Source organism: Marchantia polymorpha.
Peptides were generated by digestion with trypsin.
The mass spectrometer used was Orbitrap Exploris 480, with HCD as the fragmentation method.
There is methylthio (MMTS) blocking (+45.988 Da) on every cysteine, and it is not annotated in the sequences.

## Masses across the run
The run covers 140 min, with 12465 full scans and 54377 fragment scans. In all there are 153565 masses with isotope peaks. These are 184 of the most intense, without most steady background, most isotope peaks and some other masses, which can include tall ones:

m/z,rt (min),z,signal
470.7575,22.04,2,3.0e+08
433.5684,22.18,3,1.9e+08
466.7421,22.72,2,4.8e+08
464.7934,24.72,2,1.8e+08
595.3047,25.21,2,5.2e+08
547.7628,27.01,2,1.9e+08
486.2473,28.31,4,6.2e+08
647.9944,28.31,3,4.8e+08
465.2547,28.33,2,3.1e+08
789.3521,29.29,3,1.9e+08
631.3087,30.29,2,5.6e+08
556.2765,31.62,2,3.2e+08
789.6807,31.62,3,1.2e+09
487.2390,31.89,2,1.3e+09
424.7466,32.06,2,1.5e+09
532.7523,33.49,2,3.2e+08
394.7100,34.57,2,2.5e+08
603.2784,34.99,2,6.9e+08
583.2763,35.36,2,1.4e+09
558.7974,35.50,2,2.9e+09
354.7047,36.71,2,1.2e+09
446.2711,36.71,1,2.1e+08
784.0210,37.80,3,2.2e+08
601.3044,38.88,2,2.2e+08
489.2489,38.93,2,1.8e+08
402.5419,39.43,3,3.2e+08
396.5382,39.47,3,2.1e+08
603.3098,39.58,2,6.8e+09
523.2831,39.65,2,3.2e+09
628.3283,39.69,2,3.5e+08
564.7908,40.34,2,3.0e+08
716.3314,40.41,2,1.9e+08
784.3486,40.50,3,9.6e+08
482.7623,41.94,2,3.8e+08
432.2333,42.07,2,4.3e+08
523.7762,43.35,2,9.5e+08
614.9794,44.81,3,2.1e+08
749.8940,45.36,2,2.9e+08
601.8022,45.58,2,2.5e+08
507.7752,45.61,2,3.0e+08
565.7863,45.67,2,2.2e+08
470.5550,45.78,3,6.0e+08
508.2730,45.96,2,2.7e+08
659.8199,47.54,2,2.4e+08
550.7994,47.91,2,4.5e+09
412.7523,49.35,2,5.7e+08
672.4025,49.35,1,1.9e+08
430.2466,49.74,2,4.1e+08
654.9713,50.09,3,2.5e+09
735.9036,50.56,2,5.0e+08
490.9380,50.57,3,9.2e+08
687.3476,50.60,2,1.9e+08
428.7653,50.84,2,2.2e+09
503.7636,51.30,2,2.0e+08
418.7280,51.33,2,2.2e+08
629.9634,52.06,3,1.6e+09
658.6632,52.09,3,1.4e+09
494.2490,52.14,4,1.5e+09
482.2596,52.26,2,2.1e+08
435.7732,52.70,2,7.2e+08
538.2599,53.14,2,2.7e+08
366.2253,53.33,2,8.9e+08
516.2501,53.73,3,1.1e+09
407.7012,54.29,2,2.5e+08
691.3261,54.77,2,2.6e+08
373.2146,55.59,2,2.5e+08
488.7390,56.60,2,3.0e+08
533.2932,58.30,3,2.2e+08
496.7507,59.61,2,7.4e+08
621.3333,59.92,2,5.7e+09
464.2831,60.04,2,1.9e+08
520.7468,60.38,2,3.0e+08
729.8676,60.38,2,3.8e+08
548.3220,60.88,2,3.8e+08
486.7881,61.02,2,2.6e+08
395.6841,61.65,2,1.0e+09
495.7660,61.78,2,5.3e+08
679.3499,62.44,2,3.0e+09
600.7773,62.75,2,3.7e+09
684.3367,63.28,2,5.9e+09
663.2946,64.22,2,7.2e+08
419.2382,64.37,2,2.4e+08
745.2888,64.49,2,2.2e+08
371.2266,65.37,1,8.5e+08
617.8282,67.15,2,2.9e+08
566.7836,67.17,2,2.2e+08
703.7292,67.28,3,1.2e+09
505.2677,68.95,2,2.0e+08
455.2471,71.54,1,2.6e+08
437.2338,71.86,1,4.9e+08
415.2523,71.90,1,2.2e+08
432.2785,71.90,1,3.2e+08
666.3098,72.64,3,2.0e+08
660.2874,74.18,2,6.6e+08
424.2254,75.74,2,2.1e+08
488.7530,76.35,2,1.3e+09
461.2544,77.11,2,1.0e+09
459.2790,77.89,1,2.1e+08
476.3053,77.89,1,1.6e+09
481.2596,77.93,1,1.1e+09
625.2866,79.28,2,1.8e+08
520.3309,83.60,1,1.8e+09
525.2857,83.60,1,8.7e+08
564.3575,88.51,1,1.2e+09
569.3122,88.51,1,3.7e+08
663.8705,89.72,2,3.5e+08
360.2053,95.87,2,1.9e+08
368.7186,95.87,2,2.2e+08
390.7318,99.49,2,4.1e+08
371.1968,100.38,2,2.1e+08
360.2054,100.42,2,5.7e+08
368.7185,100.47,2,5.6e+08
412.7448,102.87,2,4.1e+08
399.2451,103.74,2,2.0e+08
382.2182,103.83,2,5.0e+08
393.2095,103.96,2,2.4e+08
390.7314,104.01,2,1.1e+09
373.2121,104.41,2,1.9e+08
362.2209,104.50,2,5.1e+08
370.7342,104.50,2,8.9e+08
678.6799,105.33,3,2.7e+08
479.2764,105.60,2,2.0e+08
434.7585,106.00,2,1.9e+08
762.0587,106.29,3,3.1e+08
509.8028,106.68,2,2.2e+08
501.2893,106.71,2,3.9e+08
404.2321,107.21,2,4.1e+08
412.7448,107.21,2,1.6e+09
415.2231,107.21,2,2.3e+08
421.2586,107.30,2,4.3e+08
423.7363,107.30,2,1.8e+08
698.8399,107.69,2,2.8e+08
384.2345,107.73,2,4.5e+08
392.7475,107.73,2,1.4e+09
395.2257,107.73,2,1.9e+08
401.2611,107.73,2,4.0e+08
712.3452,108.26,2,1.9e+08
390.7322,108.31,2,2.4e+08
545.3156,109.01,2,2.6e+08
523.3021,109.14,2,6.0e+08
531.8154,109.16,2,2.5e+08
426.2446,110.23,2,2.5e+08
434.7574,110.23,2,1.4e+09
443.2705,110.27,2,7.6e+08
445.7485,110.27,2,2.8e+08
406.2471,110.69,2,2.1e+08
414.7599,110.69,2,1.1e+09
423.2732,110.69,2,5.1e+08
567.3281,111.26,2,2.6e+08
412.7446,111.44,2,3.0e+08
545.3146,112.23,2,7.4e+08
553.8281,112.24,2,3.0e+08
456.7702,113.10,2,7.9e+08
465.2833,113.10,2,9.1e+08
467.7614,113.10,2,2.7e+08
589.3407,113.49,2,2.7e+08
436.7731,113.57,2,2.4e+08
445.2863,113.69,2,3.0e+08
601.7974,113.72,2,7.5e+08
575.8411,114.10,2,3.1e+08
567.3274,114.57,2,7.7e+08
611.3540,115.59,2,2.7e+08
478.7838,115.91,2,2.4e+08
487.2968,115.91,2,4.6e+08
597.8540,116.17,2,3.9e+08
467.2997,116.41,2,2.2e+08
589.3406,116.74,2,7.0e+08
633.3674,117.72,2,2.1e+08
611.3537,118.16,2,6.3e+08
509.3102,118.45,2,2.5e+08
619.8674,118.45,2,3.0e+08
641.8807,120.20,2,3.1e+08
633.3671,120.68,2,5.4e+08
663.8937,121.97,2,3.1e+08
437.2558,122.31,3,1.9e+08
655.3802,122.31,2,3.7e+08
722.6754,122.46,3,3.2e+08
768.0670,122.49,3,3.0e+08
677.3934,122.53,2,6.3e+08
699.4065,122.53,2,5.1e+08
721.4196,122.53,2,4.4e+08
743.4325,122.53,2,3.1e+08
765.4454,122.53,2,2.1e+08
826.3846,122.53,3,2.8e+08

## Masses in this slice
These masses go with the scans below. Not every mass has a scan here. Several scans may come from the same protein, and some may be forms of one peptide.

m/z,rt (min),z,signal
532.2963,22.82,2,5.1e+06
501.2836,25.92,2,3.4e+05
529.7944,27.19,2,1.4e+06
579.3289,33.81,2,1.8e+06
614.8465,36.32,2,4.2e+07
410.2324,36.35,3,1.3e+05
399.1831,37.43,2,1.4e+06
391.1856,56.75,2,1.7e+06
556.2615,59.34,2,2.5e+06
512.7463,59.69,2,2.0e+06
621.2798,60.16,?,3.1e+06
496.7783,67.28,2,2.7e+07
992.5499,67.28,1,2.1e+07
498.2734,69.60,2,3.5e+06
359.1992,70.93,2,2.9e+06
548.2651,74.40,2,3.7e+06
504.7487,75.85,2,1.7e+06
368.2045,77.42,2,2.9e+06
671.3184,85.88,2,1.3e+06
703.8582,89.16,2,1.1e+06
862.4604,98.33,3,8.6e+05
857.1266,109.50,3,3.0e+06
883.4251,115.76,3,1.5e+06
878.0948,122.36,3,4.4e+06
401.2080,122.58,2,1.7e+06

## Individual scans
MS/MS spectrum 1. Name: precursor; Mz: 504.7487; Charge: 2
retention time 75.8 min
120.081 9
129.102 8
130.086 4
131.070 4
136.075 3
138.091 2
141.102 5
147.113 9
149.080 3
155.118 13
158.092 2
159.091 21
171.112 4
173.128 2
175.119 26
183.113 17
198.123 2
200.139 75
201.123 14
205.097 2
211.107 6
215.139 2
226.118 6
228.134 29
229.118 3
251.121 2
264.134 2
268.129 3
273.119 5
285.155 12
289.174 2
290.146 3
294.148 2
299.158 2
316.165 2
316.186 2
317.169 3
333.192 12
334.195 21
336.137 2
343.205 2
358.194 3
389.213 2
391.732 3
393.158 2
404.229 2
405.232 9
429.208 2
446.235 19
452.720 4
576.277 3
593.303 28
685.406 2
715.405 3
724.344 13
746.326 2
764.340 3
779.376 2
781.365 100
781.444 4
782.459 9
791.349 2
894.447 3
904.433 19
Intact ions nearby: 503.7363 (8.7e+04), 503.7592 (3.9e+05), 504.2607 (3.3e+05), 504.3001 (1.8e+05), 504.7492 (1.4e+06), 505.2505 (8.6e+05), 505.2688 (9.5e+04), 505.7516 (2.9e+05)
Interpreted peaks: y1 = 175.119, y2 = 290.146, y3 = 389.213, y4 = 446.235, y5 = 593.303, y6 = 724.344, y7 = 781.365, y8 = 894.447, b2 = 228.134, b3 = 285.155, y1-17 = 158.092, y2-17 = 273.119, y4-17 = 429.208, y5-17 = 576.277, y7-17 = 764.340, b2-17 = 211.107, b3-17 = 268.129, a2 = 200.139, internal LG = 171.112, internal FG = 205.097, internal GMF = 336.137, internal GMFG = 393.158, immonium F = 120.081
Candidate: NLGMFGVDR, 99%
Source protein: Dihydrolipoamide acetyltransferase component of pyruvate dehydrogenase complex (AXG93_2190s1000, A0A176WGC8)

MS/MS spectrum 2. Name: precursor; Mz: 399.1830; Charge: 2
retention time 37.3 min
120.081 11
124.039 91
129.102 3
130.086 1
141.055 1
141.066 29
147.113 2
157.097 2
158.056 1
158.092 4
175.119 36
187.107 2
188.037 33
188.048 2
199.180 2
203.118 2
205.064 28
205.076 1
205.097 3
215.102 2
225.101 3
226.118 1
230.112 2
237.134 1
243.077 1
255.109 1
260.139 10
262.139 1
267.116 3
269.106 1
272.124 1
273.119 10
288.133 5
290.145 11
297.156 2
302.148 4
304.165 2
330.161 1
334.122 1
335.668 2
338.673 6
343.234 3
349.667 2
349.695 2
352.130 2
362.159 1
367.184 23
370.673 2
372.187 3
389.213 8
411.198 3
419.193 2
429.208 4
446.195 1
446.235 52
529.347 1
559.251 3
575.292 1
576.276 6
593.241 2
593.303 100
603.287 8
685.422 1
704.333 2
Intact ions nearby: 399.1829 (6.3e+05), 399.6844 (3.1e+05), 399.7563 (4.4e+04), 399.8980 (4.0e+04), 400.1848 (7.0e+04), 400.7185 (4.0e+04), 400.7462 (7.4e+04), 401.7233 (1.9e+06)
Relative to scan 1, the neutral mass is about 211.13 Da lighter. Shared peaks include that scan's y1, y2, y3, y4 and y5.
Interpreted peaks: y1 = 175.119, y2 = 290.145, y3 = 389.213, y4 = 446.235, y5 = 593.303, y5^2+ = 297.156, y6^2+ = 370.673, b2 = 205.064, b3 = 352.130, y1-17 = 158.092, y2-17 = 273.119, y3-17 = 372.187, y4-17 = 429.208, y5-18 = 575.292, y5-17 = 576.276, y6-64^2+ = 338.673, y6-17^2+ = 362.159, b2-64 = 141.066, b3-64 = 288.133, b3-18 = 334.122, b6-64 = 559.251, prec-64^2+ = 367.184, internal GV-28 = 129.102, internal GV = 157.097, internal VD-28 = 187.107, internal FG = 205.097, internal VD = 215.102, internal GVD = 272.124, internal FGV = 304.165, internal FGVD = 419.193, immonium F = 120.081
Candidate: GM[Oxidation]FGVDR, 99%
Source protein: Dihydrolipoamide acetyltransferase component of pyruvate dehydrogenase complex (AXG93_2190s1000, A0A176WGC8)

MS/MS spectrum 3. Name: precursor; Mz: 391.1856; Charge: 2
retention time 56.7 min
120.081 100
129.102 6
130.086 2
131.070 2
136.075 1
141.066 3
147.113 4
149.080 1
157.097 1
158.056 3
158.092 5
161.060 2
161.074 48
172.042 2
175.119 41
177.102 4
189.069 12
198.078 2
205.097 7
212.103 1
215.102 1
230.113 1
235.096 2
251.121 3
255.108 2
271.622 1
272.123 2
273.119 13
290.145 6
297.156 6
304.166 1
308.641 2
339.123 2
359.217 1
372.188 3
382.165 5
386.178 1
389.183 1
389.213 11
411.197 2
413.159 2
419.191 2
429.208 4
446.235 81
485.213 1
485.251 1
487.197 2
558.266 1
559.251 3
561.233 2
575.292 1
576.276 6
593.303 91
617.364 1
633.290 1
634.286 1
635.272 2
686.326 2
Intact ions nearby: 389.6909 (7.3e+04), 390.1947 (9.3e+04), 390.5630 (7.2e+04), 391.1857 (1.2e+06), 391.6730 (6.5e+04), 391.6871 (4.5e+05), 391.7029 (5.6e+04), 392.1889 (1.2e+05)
Against scan 2, this peptide measures about 15.99 Da lighter. Shared peaks include scan 2's y1, y2, y3, y4, y5 and y5^2+. Moved by the same mass: that scan's b2 to 189.069.
Interpreted peaks: y1 = 175.119, y2 = 290.145, y3 = 389.213, y4 = 446.235, y5 = 593.303, y5^2+ = 297.156, b2 = 189.069, y1-17 = 158.092, y2-17 = 273.119, y3-17 = 372.188, y4-17 = 429.208, y5-18 = 575.292, y5-17 = 576.276, a2 = 161.074, internal GV-28 = 129.102, internal GV = 157.097, internal FG-28 = 177.102, internal FG = 205.097, internal VD = 215.102, internal GVD = 272.123, internal FGV = 304.166, internal FGVD = 419.191, immonium F = 120.081
Candidate: GMFGVDR, 99%
Source protein: Dihydrolipoamide acetyltransferase component of pyruvate dehydrogenase complex (AXG93_2190s1000, A0A176WGC8)

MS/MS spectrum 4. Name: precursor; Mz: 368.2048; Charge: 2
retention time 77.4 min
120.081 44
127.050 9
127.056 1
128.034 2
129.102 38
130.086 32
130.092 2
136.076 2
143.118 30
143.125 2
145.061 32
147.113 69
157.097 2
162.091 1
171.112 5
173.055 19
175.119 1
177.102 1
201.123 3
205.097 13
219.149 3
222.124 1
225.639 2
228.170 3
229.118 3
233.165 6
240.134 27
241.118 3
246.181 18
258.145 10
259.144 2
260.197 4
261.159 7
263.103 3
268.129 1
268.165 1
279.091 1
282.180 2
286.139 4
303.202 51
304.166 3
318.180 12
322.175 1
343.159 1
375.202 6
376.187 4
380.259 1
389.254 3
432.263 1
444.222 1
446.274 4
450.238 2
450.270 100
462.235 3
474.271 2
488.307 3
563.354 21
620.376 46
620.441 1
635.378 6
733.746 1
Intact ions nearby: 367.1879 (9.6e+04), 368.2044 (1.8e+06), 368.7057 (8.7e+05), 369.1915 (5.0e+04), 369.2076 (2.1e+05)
Interpreted peaks: y1 = 147.113, y2 = 246.181, y3 = 303.202, y4 = 450.270, y4^2+ = 225.639, y5 = 563.354, y5^2+ = 282.180, y6 = 620.376, b2 = 173.055, b3 = 286.139, y1-18 = 129.102, y1-17 = 130.086, y2-18 = 228.170, y4-18 = 432.263, b3-18 = 268.129, a2 = 145.061, a3 = 258.145, internal GL-28 = 143.118, internal GV = 157.097, internal GL = 171.112, internal FG-28 = 177.102, internal FG = 205.097, internal LF-28 = 233.165, internal LF = 261.159, internal FGV = 304.166, internal GLF = 318.180, internal GLFG = 375.202, immonium F = 120.081
Candidate: DGLFGVK, 99%
Source protein: Dihydrolipoamide acetyltransferase component of pyruvate dehydrogenase complex (AXG93_2190s1000, A0A176WGC8)

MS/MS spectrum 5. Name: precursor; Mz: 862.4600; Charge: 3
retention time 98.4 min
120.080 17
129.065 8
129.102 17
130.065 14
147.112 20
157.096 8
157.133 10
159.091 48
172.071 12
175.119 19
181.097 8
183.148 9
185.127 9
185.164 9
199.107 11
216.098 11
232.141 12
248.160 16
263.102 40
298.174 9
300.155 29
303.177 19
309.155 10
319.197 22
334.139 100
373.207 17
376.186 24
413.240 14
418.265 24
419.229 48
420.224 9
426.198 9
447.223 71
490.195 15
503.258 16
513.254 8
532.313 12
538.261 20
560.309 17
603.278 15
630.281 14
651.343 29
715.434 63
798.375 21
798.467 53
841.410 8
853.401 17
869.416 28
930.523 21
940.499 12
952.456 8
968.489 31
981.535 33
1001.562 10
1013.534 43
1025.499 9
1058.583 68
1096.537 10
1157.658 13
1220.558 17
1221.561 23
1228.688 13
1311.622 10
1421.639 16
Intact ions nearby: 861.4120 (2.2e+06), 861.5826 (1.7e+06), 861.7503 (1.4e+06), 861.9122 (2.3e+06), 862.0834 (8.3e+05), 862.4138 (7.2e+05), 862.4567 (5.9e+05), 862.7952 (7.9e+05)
Interpreted peaks: y1 = 147.112, y2 = 248.160, y3 = 319.197, y4 = 418.265, y7 = 715.434, y9 = 930.523, y10 = 1001.562, y11 = 1058.583, y12 = 1157.658, y13 = 1228.688, y21^2+ = 1013.534, b2 = 263.102, b3 = 334.139, b4 = 447.223, b5 = 560.309, y1-18 = 129.102, y8-18^2+ = 413.240, y21-64^2+ = 981.535, a4 = 419.229, a5 = 532.313, internal GA = 129.065, internal VG = 157.096, internal AI-28 = 157.133, internal PT-18 = 181.097, internal AI = 185.127, internal PT = 199.107, internal NT = 216.098, internal PTV = 298.174, internal DAI = 300.155, internal PPN = 309.155, internal PPNTGA = 538.261, immonium F = 120.080
Candidate: FDAILPPNTGAIM[Oxidation]AVGASQPTVVATK, 99%
Source protein: Dihydrolipoamide acetyltransferase component of pyruvate dehydrogenase complex (AXG93_2190s1000, A0A176WGC8)

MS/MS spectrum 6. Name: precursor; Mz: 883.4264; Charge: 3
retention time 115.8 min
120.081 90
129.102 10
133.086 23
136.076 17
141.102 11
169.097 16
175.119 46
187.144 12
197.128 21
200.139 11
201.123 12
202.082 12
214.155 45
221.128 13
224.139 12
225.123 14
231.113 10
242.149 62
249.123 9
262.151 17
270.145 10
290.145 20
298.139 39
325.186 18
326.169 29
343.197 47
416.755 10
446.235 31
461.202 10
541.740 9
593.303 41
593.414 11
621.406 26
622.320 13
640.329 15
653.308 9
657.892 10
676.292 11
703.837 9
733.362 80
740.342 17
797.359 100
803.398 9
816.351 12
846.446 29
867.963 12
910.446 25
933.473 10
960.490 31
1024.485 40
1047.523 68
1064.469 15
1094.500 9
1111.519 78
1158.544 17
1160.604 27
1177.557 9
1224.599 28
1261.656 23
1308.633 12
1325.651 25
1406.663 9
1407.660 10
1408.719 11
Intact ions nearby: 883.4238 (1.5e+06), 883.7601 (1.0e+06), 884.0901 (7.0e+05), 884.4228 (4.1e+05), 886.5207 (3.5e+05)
Compared with scan 2, this peptide measures about 1850.91 Da heavier. Shared peaks include scan 2's y1, y2, y4 and y5.
Interpreted peaks: y1 = 175.119, y2 = 290.145, y4 = 446.235, y5 = 593.303, y6 = 740.342, y7 = 797.359, y8 = 910.446, y9 = 1024.485, y10 = 1111.519, y11 = 1224.599, y12 = 1325.651, b2 = 242.149, b3 = 343.197, b6 = 640.329, b7 = 803.398, y7-64 = 733.362, y8-64 = 846.446, y9-64 = 960.490, y10-64 = 1047.523, y10-17 = 1094.500, y11-64 = 1160.604, y12-64 = 1261.656, y12-17 = 1308.633, y13-64 = 1408.719, b2-18 = 224.139, b2-17 = 225.123, b3-18 = 325.186, b3-17 = 326.169, b6-18 = 622.320, b11-18 = 1158.544, b13-18 = 1406.663, a2 = 214.155, internal PA-28 = 141.102, internal PA = 169.097, internal LS = 201.123, internal SN = 202.082, internal TF-28 = 221.128, internal TF-18 = 231.113, internal TF = 249.123, internal TPA = 270.145, internal PAE = 298.139, internal PAEY = 461.202, internal PAEYNT = 676.292, immonium F = 120.081, immonium Y = 136.076, b13-18 isotope = 1407.660
Candidate: QLTPAEYNTGTFTLSNLGM[Oxidation]FGVDR, 99%
Source protein: Dihydrolipoamide acetyltransferase component of pyruvate dehydrogenase complex (AXG93_2190s1000, A0A176WGC8)

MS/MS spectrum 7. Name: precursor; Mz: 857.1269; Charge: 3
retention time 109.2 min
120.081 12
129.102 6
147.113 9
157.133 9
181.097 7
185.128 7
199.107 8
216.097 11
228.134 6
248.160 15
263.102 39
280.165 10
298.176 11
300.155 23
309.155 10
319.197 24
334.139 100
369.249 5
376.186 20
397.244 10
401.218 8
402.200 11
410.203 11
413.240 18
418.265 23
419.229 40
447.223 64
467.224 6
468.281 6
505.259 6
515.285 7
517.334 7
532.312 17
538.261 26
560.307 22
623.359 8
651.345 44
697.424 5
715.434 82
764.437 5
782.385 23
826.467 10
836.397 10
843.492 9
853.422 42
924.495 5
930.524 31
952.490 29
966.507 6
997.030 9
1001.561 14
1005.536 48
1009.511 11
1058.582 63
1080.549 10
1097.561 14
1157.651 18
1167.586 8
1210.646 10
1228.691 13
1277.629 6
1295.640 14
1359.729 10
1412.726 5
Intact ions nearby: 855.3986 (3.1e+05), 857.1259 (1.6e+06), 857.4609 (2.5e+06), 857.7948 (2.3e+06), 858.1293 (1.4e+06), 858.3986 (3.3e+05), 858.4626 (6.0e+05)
Relative to scan 5, this peptide measures about 16.00 Da lighter. Recurring here: that scan's y3, y4, y7, y9, y10, y11, y12 and y13. Moved by the same mass, divided by the ion's charge: scan 5's y21^2+ to 1005.536.
Interpreted peaks: y1 = 147.113, y2 = 248.160, y3 = 319.197, y4 = 418.265, y5 = 517.334, y7 = 715.434, y8 = 843.492, y9 = 930.524, y10 = 1001.561, y11 = 1058.582, y12 = 1157.651, y13 = 1228.691, y14 = 1359.729, y21^2+ = 1005.536, b2 = 263.102, b3 = 334.139, b4 = 447.223, b5 = 560.307, b11 = 1097.561, b12 = 1210.646, b14 = 1412.726, y1-18 = 129.102, y7-18 = 697.424, y8-17 = 826.467, y21-17^2+ = 997.030, a4 = 419.229, a5 = 532.312, internal AI-28 = 157.133, internal PT-18 = 181.097, internal AI = 185.128, internal PT = 199.107, internal NT = 216.097, internal AVG = 228.134, internal PTV-18 = 280.165, internal PTV = 298.176, internal DAI = 300.155, internal PPN = 309.155, internal PTVV = 397.244, internal PPNT = 410.203, internal DAIL = 413.240, internal PPNTG = 467.224, internal PTVVA = 468.281, internal PPNTGA = 538.261, immonium F = 120.081
Candidate: FDAILPPNTGAIMAVGASQPTVVATK, 99%
Source protein: Dihydrolipoamide acetyltransferase component of pyruvate dehydrogenase complex (AXG93_2190s1000, A0A176WGC8)

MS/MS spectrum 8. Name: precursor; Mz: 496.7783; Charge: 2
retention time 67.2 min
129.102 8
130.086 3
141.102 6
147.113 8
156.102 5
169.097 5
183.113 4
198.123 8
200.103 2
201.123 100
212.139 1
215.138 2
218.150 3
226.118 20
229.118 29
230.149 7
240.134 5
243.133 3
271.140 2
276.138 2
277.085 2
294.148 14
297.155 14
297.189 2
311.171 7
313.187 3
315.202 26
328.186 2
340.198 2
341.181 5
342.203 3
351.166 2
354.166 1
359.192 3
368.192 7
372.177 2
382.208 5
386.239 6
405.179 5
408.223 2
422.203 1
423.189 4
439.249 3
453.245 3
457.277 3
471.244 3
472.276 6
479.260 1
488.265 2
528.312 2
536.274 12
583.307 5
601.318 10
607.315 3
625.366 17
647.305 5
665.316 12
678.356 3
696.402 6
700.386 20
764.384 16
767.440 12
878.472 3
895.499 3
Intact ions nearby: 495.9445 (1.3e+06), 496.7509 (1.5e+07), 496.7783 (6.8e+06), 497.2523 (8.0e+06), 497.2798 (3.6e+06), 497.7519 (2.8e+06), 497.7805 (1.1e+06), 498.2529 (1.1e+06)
Interpreted peaks: y1 = 147.113, y2 = 218.150, y3 = 315.202, y4 = 386.239, y5 = 457.277, y6 = 528.312, y7 = 625.366, y7^2+ = 313.187, y8 = 696.402, y9 = 767.440, y10 = 895.499, b2 = 226.118, b3 = 297.155, b4 = 368.192, b7 = 607.315, b8 = 678.356, y1-18 = 129.102, y1-17 = 130.086, y2-17 = 201.123, y10-17 = 878.472, b4-17 = 351.166, a2 = 198.123, a4 = 340.198, prec-17^2+ = 488.265, internal AP-28 = 141.102, internal AP = 169.097, internal QA = 200.103, internal AAP = 240.134, internal QAA = 271.140, internal AAPA = 311.171, internal PAAAP = 408.223, internal PAAAPA = 479.260
Candidate: PQAAPAAAPAK, 99%
Source protein: Dihydrolipoamide acetyltransferase component of pyruvate dehydrogenase complex (AXG93_2190s1000, A0A176WGC8)

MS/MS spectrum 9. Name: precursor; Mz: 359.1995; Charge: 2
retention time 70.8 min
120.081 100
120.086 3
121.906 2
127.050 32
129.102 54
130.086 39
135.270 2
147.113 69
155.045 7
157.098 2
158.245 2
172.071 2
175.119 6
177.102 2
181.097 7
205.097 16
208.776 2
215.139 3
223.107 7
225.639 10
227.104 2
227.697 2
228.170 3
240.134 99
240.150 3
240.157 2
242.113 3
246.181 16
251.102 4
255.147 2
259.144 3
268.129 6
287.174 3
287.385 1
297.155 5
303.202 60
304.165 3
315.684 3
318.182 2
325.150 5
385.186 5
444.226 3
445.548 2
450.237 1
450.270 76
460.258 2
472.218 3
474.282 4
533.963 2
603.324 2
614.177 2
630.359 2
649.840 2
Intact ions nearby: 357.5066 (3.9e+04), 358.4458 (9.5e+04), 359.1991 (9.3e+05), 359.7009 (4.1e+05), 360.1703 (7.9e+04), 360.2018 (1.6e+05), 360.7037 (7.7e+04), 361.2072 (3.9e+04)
Compared with scan 4, the neutral mass is about 18.01 Da lighter. The peaks in common include that scan's y1, y2, y3, y4 and y4^2+. Moved by the same mass: that scan's b2 to 155.045, b3 to 268.129.
Interpreted peaks: y1 = 147.113, y2 = 246.181, y3 = 303.202, y4 = 450.270, y4^2+ = 225.639, b2 = 155.045, b3 = 268.129, b5 = 472.218, y1-18 = 129.102, y1-17 = 130.086, y2-18 = 228.170, a2 = 127.050, a3 = 240.134, a5 = 444.226, internal GV = 157.098, internal FG-28 = 177.102, internal FG = 205.097, internal FGV = 304.165, internal GLF = 318.182, immonium F = 120.081
Candidate: D[Dehydrated]GLFGVK, 90%
Source protein: Dihydrolipoamide acetyltransferase component of pyruvate dehydrogenase complex (AXG93_2190s1000, A0A176WGC8)

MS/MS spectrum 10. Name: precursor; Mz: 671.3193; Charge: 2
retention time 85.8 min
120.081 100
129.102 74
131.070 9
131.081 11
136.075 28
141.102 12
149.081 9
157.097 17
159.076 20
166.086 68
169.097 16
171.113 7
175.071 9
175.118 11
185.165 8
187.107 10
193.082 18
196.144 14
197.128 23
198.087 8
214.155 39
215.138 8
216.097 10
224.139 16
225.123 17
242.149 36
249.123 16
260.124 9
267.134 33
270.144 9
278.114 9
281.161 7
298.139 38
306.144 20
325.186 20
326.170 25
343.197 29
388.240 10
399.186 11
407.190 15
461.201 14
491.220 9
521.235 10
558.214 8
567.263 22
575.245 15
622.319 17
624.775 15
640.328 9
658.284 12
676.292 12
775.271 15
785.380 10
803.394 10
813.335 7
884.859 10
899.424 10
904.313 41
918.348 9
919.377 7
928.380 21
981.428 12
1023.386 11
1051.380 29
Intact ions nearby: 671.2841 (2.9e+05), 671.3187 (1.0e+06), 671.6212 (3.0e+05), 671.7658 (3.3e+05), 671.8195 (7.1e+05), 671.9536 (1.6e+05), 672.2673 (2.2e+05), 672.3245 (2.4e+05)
Against scan 6, the neutral mass is about 1306.63 Da lighter. The peaks in common include that scan's b2, b3, b6 and b7.
Interpreted peaks: y1 = 166.086, y2 = 267.134, b2 = 242.149, b3 = 343.197, b6 = 640.328, b7 = 803.394, y2-18 = 249.123, y3-18 = 306.144, y4-18 = 407.190, y5-18 = 521.235, y7-18 = 813.335, y9-18 = 981.428, b2-18 = 224.139, b2-17 = 225.123, b3-18 = 325.186, b3-17 = 326.170, b6-18 = 622.319, b7-18 = 785.380, b8-18 = 899.424, a2 = 214.155, internal TG-28 = 131.081, internal PA-28 = 141.102, internal TG = 159.076, internal PA = 169.097, internal LT-18 = 197.128, internal NT-18 = 198.087, internal LT = 215.138, internal NT = 216.097, internal TGT = 260.124, internal TPA = 270.144, internal YN = 278.114, internal PAE = 298.139, internal TPAE = 399.186, internal PAEY = 461.201, internal PAEYN = 575.245, internal PAEYNT = 676.292, immonium F = 120.081, immonium Y = 136.075
Candidate: QLTPAEYNTGTF, 99%
Source protein: Dihydrolipoamide acetyltransferase component of pyruvate dehydrogenase complex (AXG93_2190s1000, A0A176WGC8)

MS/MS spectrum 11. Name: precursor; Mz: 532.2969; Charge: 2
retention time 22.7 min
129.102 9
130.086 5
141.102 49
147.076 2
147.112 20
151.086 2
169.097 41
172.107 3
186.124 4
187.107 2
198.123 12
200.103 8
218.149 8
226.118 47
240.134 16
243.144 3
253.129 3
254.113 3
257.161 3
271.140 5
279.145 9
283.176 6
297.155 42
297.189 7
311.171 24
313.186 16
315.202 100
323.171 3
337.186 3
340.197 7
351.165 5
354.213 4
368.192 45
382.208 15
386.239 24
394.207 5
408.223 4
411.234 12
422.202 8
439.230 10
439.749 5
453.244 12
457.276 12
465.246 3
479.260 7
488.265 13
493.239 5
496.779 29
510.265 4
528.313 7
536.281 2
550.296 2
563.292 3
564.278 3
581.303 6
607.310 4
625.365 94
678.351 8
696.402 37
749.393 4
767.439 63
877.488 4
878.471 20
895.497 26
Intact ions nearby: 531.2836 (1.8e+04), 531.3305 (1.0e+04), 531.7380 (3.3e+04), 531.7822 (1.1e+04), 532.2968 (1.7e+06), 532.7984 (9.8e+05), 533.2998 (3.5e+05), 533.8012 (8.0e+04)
Compared with scan 8, the neutral mass is about 71.04 Da heavier. Recurring here: that scan's y4, y5, y6, y7, y7^2+, y8, y9 and y10. Moved by the same mass: that scan's b2 to 297.155 (b3 here), b3 to 368.192 (b4 here), b4 to 439.230 (b5 here), b7 to 678.351 (b8 here), b8 to 749.393 (b9 here).
Interpreted peaks: y1 = 147.112, y2 = 218.149, y3 = 315.202, y4 = 386.239, y5 = 457.276, y6 = 528.313, y7 = 625.365, y7^2+ = 313.186, y8 = 696.402, y9 = 767.439, y10 = 895.497, y11^2+ = 496.779, b2 = 169.097, b3 = 297.155, b4 = 368.192, b5 = 439.230, b6 = 536.281, b8 = 678.351, b9 = 749.393, y1-18 = 129.102, y1-17 = 130.086, y3-18 = 297.189, y10-17 = 878.471, y11-17^2+ = 488.265, b2-18 = 151.086, b3-18 = 279.145, b4-17 = 351.165, b5-17 = 422.202, a2 = 141.102, a4 = 340.197, a5 = 411.234, internal QA-28 = 172.107, internal PQ-28 = 198.123, internal QA = 200.103, internal PQ = 226.118, internal AAP = 240.134, internal QAA = 271.140, internal AAPA = 311.171, internal PAAAP = 408.223, internal PQAAP = 465.246, internal PAAAPA = 479.260
Candidate: APQAAPAAAPAK, 99%
Source protein: Dihydrolipoamide acetyltransferase component of pyruvate dehydrogenase complex (AXG93_2190s1000, A0A176WGC8)

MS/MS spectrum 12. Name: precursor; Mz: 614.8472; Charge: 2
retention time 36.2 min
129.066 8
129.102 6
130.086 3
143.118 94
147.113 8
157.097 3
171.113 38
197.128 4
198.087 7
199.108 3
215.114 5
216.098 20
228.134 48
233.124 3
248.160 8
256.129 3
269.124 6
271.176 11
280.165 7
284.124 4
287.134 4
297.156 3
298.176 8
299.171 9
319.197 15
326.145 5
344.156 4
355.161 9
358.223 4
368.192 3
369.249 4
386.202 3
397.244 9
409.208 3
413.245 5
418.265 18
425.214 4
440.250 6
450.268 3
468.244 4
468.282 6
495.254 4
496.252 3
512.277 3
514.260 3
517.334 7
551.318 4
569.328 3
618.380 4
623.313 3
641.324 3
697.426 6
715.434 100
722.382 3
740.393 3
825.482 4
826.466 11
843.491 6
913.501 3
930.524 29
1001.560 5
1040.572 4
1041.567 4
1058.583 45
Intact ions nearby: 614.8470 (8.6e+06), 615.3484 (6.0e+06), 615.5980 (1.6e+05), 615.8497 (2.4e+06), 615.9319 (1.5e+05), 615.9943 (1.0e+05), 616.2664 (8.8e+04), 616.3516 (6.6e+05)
Relative to scan 7, the neutral mass is about 1340.68 Da lighter. The peaks in common include that scan's y3, y4, y5, y7, y8, y9, y10 and y11.
Interpreted peaks: y1 = 147.113, y2 = 248.160, y3 = 319.197, y4 = 418.265, y5 = 517.334, y6 = 618.380, y7 = 715.434, y7^2+ = 358.223, y8 = 843.491, y9 = 930.524, y10 = 1001.560, y11 = 1058.583, b2 = 171.113, b3 = 228.134, b4 = 299.171, b5 = 386.202, b6 = 514.260, y1-18 = 129.102, y1-17 = 130.086, y7-18 = 697.426, y8-18 = 825.482, y8-17 = 826.466, y8-18^2+ = 413.245, y9-17 = 913.501, y11-18 = 1040.572, b5-18 = 368.192, b6-18 = 496.252, a2 = 143.118, a4 = 271.176, internal GA = 129.066, internal VG = 157.097, internal SQ-18 = 198.087, internal PT = 199.108, internal SQ = 216.098, internal ASQ-18 = 269.124, internal PTV-18 = 280.165, internal ASQ = 287.134, internal PTV = 298.176, internal GASQ = 344.156, internal PTVV = 397.244, internal PTVVA = 468.282, internal PTVVAT = 569.328, y11-18 isotope = 1041.567
Candidate: AVGASQPTVVATK, 99%
Source protein: Dihydrolipoamide acetyltransferase component of pyruvate dehydrogenase complex (AXG93_2190s1000, A0A176WGC8)

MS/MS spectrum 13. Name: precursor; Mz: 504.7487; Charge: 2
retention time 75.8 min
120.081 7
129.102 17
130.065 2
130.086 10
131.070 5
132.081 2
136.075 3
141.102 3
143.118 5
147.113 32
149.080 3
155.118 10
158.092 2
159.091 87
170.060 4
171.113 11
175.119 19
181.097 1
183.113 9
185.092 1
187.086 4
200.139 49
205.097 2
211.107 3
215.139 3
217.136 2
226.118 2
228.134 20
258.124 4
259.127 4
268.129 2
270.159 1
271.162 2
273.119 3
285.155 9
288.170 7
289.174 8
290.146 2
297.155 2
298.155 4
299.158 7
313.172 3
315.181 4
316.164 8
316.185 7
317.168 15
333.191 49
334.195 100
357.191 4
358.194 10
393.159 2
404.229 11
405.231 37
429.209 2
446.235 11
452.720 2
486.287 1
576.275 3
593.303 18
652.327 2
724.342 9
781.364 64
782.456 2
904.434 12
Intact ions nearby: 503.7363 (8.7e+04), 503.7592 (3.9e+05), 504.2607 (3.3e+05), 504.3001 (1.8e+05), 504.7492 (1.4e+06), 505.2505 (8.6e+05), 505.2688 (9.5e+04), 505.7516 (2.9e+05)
Same precursor as scan 1 and at about the same time. Recurring here: that scan's b2, b3, y1, y2, y4, y5, y6 and y7.
Interpreted peaks: y1 = 175.119, y2 = 290.146, y4 = 446.235, y5 = 593.303, y5^2+ = 297.155, y6 = 724.342, y7 = 781.364, b2 = 228.134, b3 = 285.155, y1-17 = 158.092, y2-17 = 273.119, y4-17 = 429.209, y5-17 = 576.275, b2-17 = 211.107, b3-17 = 268.129, a2 = 200.139, internal GMFG = 393.159, immonium F = 120.081
Candidate: NLGMFGVDR, 99%
Source protein: Dihydrolipoamide acetyltransferase component of pyruvate dehydrogenase complex (AXG93_2190s1000, A0A176WGC8)

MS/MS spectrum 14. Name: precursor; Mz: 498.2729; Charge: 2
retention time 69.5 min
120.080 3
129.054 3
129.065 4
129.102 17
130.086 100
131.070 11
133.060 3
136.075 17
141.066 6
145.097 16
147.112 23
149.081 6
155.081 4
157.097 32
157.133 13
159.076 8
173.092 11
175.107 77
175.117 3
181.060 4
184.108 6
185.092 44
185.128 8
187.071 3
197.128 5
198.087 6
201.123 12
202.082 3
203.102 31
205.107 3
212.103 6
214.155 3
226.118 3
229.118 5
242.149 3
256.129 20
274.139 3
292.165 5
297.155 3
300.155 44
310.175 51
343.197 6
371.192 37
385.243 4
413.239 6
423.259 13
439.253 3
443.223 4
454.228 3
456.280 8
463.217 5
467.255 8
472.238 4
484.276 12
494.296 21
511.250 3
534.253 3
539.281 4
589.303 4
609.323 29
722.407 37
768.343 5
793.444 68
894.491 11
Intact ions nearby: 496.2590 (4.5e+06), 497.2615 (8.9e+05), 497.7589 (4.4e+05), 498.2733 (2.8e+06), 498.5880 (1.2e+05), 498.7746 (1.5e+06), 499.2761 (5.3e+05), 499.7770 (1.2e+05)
Interpreted peaks: y1 = 147.112, y2 = 310.175, y3 = 423.259, y4 = 494.296, y5 = 609.323, y6 = 722.407, y7 = 793.444, y8 = 894.491, b2 = 203.102, b3 = 274.139, y1-18 = 129.102, y1-17 = 130.086, y2-18 = 292.165, b2-18 = 185.092, b3-18 = 256.129, a2 = 175.107, internal TA-28 = 145.097, internal TA-18 = 155.081, internal AL-28 = 157.133, internal DA-28 = 159.076, internal TA = 173.092, internal AL = 185.128, internal DA = 187.071, internal LD-28 = 201.123, internal LD = 229.118, internal ALD = 300.155, internal ALDA = 371.192, internal LDAL = 413.239, internal DALY = 463.217, immonium Y = 136.075
Candidate: TTALDALYK, 99%
Source protein: Dihydrolipoamide acetyltransferase component of pyruvate dehydrogenase complex (AXG93_2190s1000, A0A176WGC8)

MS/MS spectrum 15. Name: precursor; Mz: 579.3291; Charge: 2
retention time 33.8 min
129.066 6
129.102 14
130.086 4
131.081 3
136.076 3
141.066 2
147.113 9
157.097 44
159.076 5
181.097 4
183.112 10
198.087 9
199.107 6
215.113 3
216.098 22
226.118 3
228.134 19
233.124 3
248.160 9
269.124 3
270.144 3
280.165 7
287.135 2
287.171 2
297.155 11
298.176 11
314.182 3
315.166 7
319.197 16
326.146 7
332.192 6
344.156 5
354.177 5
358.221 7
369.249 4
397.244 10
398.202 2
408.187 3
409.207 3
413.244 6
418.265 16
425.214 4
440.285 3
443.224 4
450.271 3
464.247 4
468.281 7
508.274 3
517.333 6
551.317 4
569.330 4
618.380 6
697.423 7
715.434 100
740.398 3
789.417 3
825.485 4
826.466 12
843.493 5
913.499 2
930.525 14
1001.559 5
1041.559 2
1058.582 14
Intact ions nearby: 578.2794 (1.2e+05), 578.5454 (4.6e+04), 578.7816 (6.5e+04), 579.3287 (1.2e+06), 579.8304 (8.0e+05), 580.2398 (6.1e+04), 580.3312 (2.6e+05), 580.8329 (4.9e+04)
Relative to scan 12, the neutral mass is about 71.04 Da lighter. Shared peaks include that scan's y5, y6, y7, y7^2+, y8, y9, y10 and y11. Moved by the same mass: that scan's b3 to 157.097 (b2 here), b4 to 228.134 (b3 here), b5 to 315.166 (b4 here), b6 to 443.224 (b5 here).
Interpreted peaks: y1 = 147.113, y2 = 248.160, y3 = 319.197, y4 = 418.265, y5 = 517.333, y6 = 618.380, y7 = 715.434, y7^2+ = 358.221, y8 = 843.493, y9 = 930.525, y10 = 1001.559, y11 = 1058.582, b2 = 157.097, b3 = 228.134, b4 = 315.166, b5 = 443.224, b8 = 740.398, y1-17 = 130.086, y7-18 = 697.423, y8-18 = 825.485, y8-17 = 826.466, y8-18^2+ = 413.244, y9-17 = 913.499, y11-17 = 1041.559, b4-18 = 297.155, b5-18 = 425.214, a2 = 129.102, a4 = 287.171, internal GA = 129.066, internal AS-28 = 131.081, internal AS-18 = 141.066, internal AS = 159.076, internal PT-18 = 181.097, internal SQ-18 = 198.087, internal PT = 199.107, internal SQ = 216.098, internal QP = 226.118, internal ASQ-18 = 269.124, internal PTV-18 = 280.165, internal ASQ = 287.135, internal PTV = 298.176, internal GASQ = 344.156, internal PTVV = 397.244, internal PTVVA = 468.281, internal PTVVAT = 569.330
Candidate: VGASQPTVVATK, 99%
Source protein: Dihydrolipoamide acetyltransferase component of pyruvate dehydrogenase complex (AXG93_2190s1000, A0A176WGC8)

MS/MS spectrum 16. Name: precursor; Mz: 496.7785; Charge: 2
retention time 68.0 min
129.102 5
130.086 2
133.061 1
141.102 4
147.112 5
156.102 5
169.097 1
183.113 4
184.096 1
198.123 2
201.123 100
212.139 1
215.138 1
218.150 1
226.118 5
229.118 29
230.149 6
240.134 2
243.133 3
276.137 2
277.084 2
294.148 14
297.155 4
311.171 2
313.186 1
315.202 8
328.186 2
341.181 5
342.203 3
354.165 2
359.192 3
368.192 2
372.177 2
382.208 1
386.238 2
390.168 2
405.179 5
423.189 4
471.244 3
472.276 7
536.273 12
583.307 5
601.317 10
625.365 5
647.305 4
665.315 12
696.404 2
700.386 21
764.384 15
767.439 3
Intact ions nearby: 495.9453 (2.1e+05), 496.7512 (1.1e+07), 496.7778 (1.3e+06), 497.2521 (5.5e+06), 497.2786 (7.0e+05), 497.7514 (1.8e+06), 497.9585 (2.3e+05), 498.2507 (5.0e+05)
Same precursor as scan 8. Recurring here: that scan's y1, y2, y3, y4, y7, y7^2+, y8 and y9.
Interpreted peaks: y1 = 147.112, y2 = 218.150, y3 = 315.202, y4 = 386.238, y7 = 625.365, y7^2+ = 313.186, y8 = 696.404, y9 = 767.439, b2 = 226.118, b3 = 297.155, b4 = 368.192, y1-18 = 129.102, y1-17 = 130.086, y2-17 = 201.123, a2 = 198.123, internal AP-28 = 141.102, internal AP = 169.097, internal AAP = 240.134, internal AAPA = 311.171
Candidate: PQAAPAAAPAK, 99%
Source protein: Dihydrolipoamide acetyltransferase component of pyruvate dehydrogenase complex (AXG93_2190s1000, A0A176WGC8)

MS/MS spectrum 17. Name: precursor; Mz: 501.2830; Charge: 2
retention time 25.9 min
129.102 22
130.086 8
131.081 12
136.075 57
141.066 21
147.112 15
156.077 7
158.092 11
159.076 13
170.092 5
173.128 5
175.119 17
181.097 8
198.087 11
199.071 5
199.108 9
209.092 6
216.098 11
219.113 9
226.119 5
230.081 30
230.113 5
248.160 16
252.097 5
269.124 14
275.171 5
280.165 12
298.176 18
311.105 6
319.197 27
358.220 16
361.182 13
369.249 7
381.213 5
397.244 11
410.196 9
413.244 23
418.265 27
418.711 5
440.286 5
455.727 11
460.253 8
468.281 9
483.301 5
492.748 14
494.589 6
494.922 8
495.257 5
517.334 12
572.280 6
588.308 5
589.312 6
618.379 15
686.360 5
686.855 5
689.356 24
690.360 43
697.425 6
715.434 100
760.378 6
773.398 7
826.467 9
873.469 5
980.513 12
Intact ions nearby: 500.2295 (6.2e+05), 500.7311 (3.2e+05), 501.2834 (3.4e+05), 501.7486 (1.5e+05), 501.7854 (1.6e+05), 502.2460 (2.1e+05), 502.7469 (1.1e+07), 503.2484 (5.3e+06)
Compared with scan 15, this peptide measures about 156.09 Da lighter. Shared peaks include that scan's y1, y2, y3, y4, y5, y6, y7 and y7^2+. Moved by the same mass: scan 15's b4 to 159.076 (b2 here).
Interpreted peaks: y1 = 147.112, y2 = 248.160, y3 = 319.197, y4 = 418.265, y5 = 517.334, y6 = 618.379, y7 = 715.434, y7^2+ = 358.220, b2 = 159.076, y1-18 = 129.102, y1-17 = 130.086, y7-18 = 697.425, y8-17 = 826.467, y8-18^2+ = 413.244, b2-18 = 141.066, b3-18 = 269.124, a2 = 131.081, internal PTV-18 = 280.165, internal PTV = 298.176, internal PTVV = 397.244, internal PTVVA = 468.281
Candidate: ASQPTVVATK, 99%
Source protein: Dihydrolipoamide acetyltransferase component of pyruvate dehydrogenase complex (AXG93_2190s1000, A0A176WGC8)

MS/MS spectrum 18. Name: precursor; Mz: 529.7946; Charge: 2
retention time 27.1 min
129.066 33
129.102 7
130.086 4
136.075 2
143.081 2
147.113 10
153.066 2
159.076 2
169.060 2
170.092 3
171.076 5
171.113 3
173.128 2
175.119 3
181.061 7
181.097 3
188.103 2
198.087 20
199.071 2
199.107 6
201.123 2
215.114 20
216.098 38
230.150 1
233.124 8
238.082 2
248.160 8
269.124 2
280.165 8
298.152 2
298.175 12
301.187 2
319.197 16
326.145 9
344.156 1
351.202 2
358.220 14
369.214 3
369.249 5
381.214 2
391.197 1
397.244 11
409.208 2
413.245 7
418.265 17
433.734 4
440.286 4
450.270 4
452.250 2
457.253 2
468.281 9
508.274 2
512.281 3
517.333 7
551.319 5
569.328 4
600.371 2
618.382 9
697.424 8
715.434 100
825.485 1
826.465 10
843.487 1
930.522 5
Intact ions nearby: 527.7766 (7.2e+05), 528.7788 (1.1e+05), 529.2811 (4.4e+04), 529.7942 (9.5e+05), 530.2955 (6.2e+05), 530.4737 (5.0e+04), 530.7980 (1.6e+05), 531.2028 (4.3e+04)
Against scan 17, this peptide measures about 57.02 Da heavier. The peaks in common include scan 17's y1, y2, y3, y4, y5, y6, y7 and y7^2+. Shifted by that mass: scan 17's b2 to 216.098 (b3 here).
Interpreted peaks: y1 = 147.113, y2 = 248.160, y3 = 319.197, y4 = 418.265, y5 = 517.333, y6 = 618.382, y7 = 715.434, y7^2+ = 358.220, y8 = 843.487, y9 = 930.522, b2 = 129.066, b3 = 216.098, b4 = 344.156, y1-18 = 129.102, y1-17 = 130.086, y2-18 = 230.150, y3-18 = 301.187, y6-18 = 600.371, y7-18 = 697.424, y8-18 = 825.485, y8-17 = 826.465, y8-18^2+ = 413.245, y9-17^2+ = 457.253, b3-18 = 198.087, b4-18 = 326.145, a3 = 188.103, internal AS = 159.076, internal VA = 171.113, internal TV-28 = 173.128, internal PT-18 = 181.097, internal PT = 199.107, internal TV = 201.123, internal PTV-18 = 280.165, internal PTV = 298.175, internal PTVV = 397.244, internal PTVVA = 468.281, internal PTVVAT = 569.328
Candidate: GASQPTVVATK, 99%
Source protein: Dihydrolipoamide acetyltransferase component of pyruvate dehydrogenase complex (AXG93_2190s1000, A0A176WGC8)

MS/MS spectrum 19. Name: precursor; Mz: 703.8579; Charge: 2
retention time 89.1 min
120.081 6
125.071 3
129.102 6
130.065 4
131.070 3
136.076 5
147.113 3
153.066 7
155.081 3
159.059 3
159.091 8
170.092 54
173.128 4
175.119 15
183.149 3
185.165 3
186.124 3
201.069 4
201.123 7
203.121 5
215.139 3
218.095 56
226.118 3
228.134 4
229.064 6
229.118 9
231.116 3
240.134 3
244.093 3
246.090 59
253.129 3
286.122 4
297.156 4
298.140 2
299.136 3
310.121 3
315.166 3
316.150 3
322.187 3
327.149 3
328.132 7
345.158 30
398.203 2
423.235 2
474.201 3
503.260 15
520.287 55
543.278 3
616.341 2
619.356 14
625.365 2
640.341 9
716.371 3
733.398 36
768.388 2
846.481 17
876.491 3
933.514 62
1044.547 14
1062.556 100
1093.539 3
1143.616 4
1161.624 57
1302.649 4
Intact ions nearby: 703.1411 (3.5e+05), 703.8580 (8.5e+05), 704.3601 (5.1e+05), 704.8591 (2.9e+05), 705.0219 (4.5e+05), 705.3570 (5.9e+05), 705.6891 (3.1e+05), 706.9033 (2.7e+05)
Interpreted peaks: y1 = 175.119, y2 = 322.187, y3 = 423.235, y4 = 520.287, y5 = 619.356, y6 = 733.398, y7 = 846.481, y8 = 933.514, y9 = 1062.556, y10 = 1161.624, b2 = 246.090, b3 = 345.158, b4 = 474.201, y4-17 = 503.260, y6-17 = 716.371, y9-18 = 1044.547, y10-18 = 1143.616, b2-17 = 229.064, b3-18 = 327.149, b3-17 = 328.132, a2 = 218.095, internal SL-28 = 173.128, internal SL = 201.123, internal MV-28 = 203.121, internal LN = 228.134, internal VE = 229.118, internal MV = 231.116, internal SLN-18 = 297.156, internal VES-18 = 298.140, internal SLN = 315.166, internal VES = 316.150, immonium F = 120.081
Candidate: NMVESLNVPTFR, 99%
Source protein: Dihydrolipoamide acetyltransferase component of pyruvate dehydrogenase complex (AXG93_2190s1000, A0A176WGC8)

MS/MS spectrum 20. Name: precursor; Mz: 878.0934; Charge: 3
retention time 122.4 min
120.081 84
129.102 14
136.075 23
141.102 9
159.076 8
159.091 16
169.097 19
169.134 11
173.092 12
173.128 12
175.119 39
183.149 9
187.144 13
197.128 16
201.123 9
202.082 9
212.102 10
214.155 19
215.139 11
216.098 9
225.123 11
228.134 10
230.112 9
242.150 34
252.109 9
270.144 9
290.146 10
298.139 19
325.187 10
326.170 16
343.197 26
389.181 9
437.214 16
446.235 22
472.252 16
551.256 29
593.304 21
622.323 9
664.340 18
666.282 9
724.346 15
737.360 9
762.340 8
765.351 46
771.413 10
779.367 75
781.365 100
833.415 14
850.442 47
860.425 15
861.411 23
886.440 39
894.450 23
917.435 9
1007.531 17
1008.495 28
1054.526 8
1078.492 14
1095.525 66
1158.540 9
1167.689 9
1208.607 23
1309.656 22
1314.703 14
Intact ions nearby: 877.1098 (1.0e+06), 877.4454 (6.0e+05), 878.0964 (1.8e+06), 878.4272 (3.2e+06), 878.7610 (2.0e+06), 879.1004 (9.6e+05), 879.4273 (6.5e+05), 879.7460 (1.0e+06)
Relative to scan 6, this peptide measures about 16.00 Da lighter. The peaks in common include that scan's b2, b3, y1, y2, y4 and y5. Moved by the same mass: scan 6's y6 to 724.346, y7 to 781.365, y8 to 894.450, y9 to 1008.495, y10 to 1095.525.
Interpreted peaks: y1 = 175.119, y2 = 290.146, y4 = 446.235, y5 = 593.304, y6 = 724.346, y7 = 781.365, y8 = 894.450, y9 = 1008.495, y10 = 1095.525, y11 = 1208.607, y12 = 1309.656, b2 = 242.150, b3 = 343.197, b8 = 917.435, y10-17 = 1078.492, b2-17 = 225.123, b3-18 = 325.187, b3-17 = 326.170, b6-18 = 622.323, b11-18 = 1158.540, a2 = 214.155, internal PA-28 = 141.102, internal TG = 159.076, internal PA = 169.097, internal LS-28 = 173.128, internal LT-28 = 187.144, internal LT-18 = 197.128, internal LS = 201.123, internal SN = 202.082, internal LT = 215.139, internal NT = 216.098, internal NL = 228.134, internal TPA = 270.144, internal PAE = 298.139, immonium F = 120.081, immonium Y = 136.075
Candidate: QLTPAEYNTGTFTLSNLGMFGVDR, 99%
Source protein: Dihydrolipoamide acetyltransferase component of pyruvate dehydrogenase complex (AXG93_2190s1000, A0A176WGC8)

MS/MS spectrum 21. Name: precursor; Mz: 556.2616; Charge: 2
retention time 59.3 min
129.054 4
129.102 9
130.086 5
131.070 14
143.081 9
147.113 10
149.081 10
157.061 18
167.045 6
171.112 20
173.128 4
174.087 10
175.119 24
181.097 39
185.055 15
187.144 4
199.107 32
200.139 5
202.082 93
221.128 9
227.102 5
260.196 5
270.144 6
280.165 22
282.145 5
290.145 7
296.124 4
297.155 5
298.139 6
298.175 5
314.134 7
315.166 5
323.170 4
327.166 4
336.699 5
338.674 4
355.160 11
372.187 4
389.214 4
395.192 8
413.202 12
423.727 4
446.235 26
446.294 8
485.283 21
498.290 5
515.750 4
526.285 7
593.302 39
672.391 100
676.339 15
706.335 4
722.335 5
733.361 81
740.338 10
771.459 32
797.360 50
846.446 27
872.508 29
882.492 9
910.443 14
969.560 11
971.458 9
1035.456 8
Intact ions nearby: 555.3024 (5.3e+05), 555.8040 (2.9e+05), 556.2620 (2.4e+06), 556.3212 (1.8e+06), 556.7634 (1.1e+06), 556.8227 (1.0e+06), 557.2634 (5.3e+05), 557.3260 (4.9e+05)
Compared with scan 2, this peptide measures about 314.16 Da heavier. Recurring here: scan 2's y1, y2, y3, y4, y5 and y5^2+.
Interpreted peaks: y1 = 175.119, y2 = 290.145, y3 = 389.214, y4 = 446.235, y5 = 593.302, y5^2+ = 297.155, y6 = 740.338, y7 = 797.360, y8 = 910.443, b2 = 202.082, b3 = 315.166, b4 = 372.187, y6-64 = 676.339, y6-18 = 722.335, y7-64 = 733.361, y8-64 = 846.446, b2-17 = 185.055, b3-17 = 298.139, b4-17 = 355.160, a2 = 174.087
Candidate: SNLGM[Oxidation]FGVDR, 99%
Source protein: Dihydrolipoamide acetyltransferase component of pyruvate dehydrogenase complex (AXG93_2190s1000, A0A176WGC8)

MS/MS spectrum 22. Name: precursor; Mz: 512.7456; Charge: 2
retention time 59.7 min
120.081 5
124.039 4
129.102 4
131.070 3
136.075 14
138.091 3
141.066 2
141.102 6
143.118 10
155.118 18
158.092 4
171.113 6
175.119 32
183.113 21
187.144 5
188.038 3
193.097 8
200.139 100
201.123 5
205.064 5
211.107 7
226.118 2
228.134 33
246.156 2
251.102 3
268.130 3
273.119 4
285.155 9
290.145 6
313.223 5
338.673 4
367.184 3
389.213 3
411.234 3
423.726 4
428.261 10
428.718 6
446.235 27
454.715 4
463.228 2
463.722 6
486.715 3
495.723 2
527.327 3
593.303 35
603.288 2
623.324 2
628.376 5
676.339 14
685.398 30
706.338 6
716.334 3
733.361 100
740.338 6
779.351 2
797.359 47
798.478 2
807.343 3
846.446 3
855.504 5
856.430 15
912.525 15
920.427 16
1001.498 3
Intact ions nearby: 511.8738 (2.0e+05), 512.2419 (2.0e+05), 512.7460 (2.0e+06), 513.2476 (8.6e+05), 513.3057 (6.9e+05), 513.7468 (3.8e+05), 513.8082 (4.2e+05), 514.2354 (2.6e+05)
Against scan 1, this peptide measures about 15.99 Da heavier. The peaks in common include scan 1's b2, b3, y1, y2, y3, y4 and y5. Moved by the same mass: that scan's y6 to 740.338, y7 to 797.359.
Interpreted peaks: y1 = 175.119, y2 = 290.145, y3 = 389.213, y4 = 446.235, y5 = 593.303, y6 = 740.338, y7 = 797.359, b2 = 228.134, b3 = 285.155, y1-17 = 158.092, y2-17 = 273.119, y6-64 = 676.339, y7-64 = 733.361, y7-18 = 779.351, y8-64 = 846.446, b2-17 = 211.107, b3-17 = 268.130, a2 = 200.139, internal LG-28 = 143.118, internal LG = 171.113, internal GM[Oxidation] = 205.064, immonium F = 120.081
Candidate: NLGM[Oxidation]FGVDR, 99%
Source protein: Dihydrolipoamide acetyltransferase component of pyruvate dehydrogenase complex (AXG93_2190s1000, A0A176WGC8)

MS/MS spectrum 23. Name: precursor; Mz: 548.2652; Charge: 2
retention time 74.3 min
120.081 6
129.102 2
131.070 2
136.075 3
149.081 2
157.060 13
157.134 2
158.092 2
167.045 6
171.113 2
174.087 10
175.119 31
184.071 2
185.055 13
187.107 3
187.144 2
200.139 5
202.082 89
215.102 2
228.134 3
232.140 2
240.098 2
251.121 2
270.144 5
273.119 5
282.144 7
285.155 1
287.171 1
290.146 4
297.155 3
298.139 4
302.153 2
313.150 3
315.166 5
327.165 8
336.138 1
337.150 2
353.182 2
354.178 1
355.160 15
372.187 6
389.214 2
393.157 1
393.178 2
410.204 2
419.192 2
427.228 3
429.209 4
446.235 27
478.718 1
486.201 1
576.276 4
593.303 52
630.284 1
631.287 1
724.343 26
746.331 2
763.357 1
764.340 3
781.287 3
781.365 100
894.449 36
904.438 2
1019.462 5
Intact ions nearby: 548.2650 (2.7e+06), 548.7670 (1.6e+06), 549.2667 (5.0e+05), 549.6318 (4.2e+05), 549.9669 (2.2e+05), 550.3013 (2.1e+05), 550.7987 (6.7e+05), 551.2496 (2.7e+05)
Relative to scan 21, this peptide measures about 15.99 Da lighter. Shared peaks include that scan's b3, b4, y1, y2, y3, y4, y5 and y5^2+. Moved by the same mass: that scan's y6 to 724.343, y7 to 781.365, y8 to 894.449.
Interpreted peaks: y1 = 175.119, y2 = 290.146, y3 = 389.214, y4 = 446.235, y5 = 593.303, y5^2+ = 297.155, y6 = 724.343, y7 = 781.365, y8 = 894.449, b2 = 202.082, b3 = 315.166, b4 = 372.187, y1-17 = 158.092, y2-17 = 273.119, y4-17 = 429.209, y5-17 = 576.276, y7-18 = 763.357, y7-17 = 764.340, b2-18 = 184.071, b2-17 = 185.055, b3-17 = 298.139, b4-18 = 354.178, b4-17 = 355.160, b5-17 = 486.201, a2 = 174.087, a3 = 287.171, internal LG = 171.113, internal VD-28 = 187.107, internal NL-28 = 200.139, internal VD = 215.102, internal NL = 228.134, internal NLG = 285.155, internal LGM = 302.153, internal GMF = 336.138, internal GMFG = 393.157, internal FGVD = 419.192, immonium F = 120.081
Candidate: SNLGMFGVDR, 99%
Source protein: Dihydrolipoamide acetyltransferase component of pyruvate dehydrogenase complex (AXG93_2190s1000, A0A176WGC8)

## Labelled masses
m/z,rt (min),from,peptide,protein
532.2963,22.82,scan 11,APQAAPAAAPAK,Dihydrolipoamide acetyltransferase component of pyruvate dehydrogenase complex (A0A176WGC8)
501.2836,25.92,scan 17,ASQPTVVATK,Dihydrolipoamide acetyltransferase component of pyruvate dehydrogenase complex (A0A176WGC8)
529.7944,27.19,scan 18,GASQPTVVATK,Dihydrolipoamide acetyltransferase component of pyruvate dehydrogenase complex (A0A176WGC8)
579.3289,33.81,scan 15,VGASQPTVVATK,Dihydrolipoamide acetyltransferase component of pyruvate dehydrogenase complex (A0A176WGC8)
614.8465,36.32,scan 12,AVGASQPTVVATK,Dihydrolipoamide acetyltransferase component of pyruvate dehydrogenase complex (A0A176WGC8)
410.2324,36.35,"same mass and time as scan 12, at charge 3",AVGASQPTVVATK,Dihydrolipoamide acetyltransferase component of pyruvate dehydrogenase complex (A0A176WGC8)
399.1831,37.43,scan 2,GM[Oxidation]FGVDR,Dihydrolipoamide acetyltransferase component of pyruvate dehydrogenase complex (A0A176WGC8)
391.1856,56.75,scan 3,GMFGVDR,Dihydrolipoamide acetyltransferase component of pyruvate dehydrogenase complex (A0A176WGC8)
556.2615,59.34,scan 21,SNLGM[Oxidation]FGVDR,Dihydrolipoamide acetyltransferase component of pyruvate dehydrogenase complex (A0A176WGC8)
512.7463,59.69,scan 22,NLGM[Oxidation]FGVDR,Dihydrolipoamide acetyltransferase component of pyruvate dehydrogenase complex (A0A176WGC8)
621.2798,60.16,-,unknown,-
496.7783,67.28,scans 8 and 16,PQAAPAAAPAK,Dihydrolipoamide acetyltransferase component of pyruvate dehydrogenase complex (A0A176WGC8)
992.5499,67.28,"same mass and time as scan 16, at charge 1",PQAAPAAAPAK,Dihydrolipoamide acetyltransferase component of pyruvate dehydrogenase complex (A0A176WGC8)
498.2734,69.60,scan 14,TTALDALYK,Dihydrolipoamide acetyltransferase component of pyruvate dehydrogenase complex (A0A176WGC8)
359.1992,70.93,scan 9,D[Dehydrated]GLFGVK,Dihydrolipoamide acetyltransferase component of pyruvate dehydrogenase complex (A0A176WGC8)
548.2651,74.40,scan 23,SNLGMFGVDR,Dihydrolipoamide acetyltransferase component of pyruvate dehydrogenase complex (A0A176WGC8)
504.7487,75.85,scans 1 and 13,NLGMFGVDR,Dihydrolipoamide acetyltransferase component of pyruvate dehydrogenase complex (A0A176WGC8)
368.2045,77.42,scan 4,DGLFGVK,Dihydrolipoamide acetyltransferase component of pyruvate dehydrogenase complex (A0A176WGC8)
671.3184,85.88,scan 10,QLTPAEYNTGTF,Dihydrolipoamide acetyltransferase component of pyruvate dehydrogenase complex (A0A176WGC8)
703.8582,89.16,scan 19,NMVESLNVPTFR,Dihydrolipoamide acetyltransferase component of pyruvate dehydrogenase complex (A0A176WGC8)
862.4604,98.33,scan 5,FDAILPPNTGAIM[Oxidation]AVGASQPTVVATK,Dihydrolipoamide acetyltransferase component of pyruvate dehydrogenase complex (A0A176WGC8)
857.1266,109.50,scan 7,FDAILPPNTGAIMAVGASQPTVVATK,Dihydrolipoamide acetyltransferase component of pyruvate dehydrogenase complex (A0A176WGC8)
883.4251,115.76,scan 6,QLTPAEYNTGTFTLSNLGM[Oxidation]FGVDR,Dihydrolipoamide acetyltransferase component of pyruvate dehydrogenase complex (A0A176WGC8)
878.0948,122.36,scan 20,QLTPAEYNTGTFTLSNLGMFGVDR,Dihydrolipoamide acetyltransferase component of pyruvate dehydrogenase complex (A0A176WGC8)
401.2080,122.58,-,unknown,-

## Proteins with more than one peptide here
- Scans 1, 2, 3, 4, 5, 6, 7, 8, 9, 10, 11, 12, 13, 14, 15, 16, 17, 18, 19, 20, 21, 22 and 23: 15 peptides of Dihydrolipoamide acetyltransferase component of pyruvate dehydrogenase complex (AXG93_2190s1000, A0A176WGC8). These scans cover residues 268-279, 308-319, 326-334 and 420-476 of its 514 residues.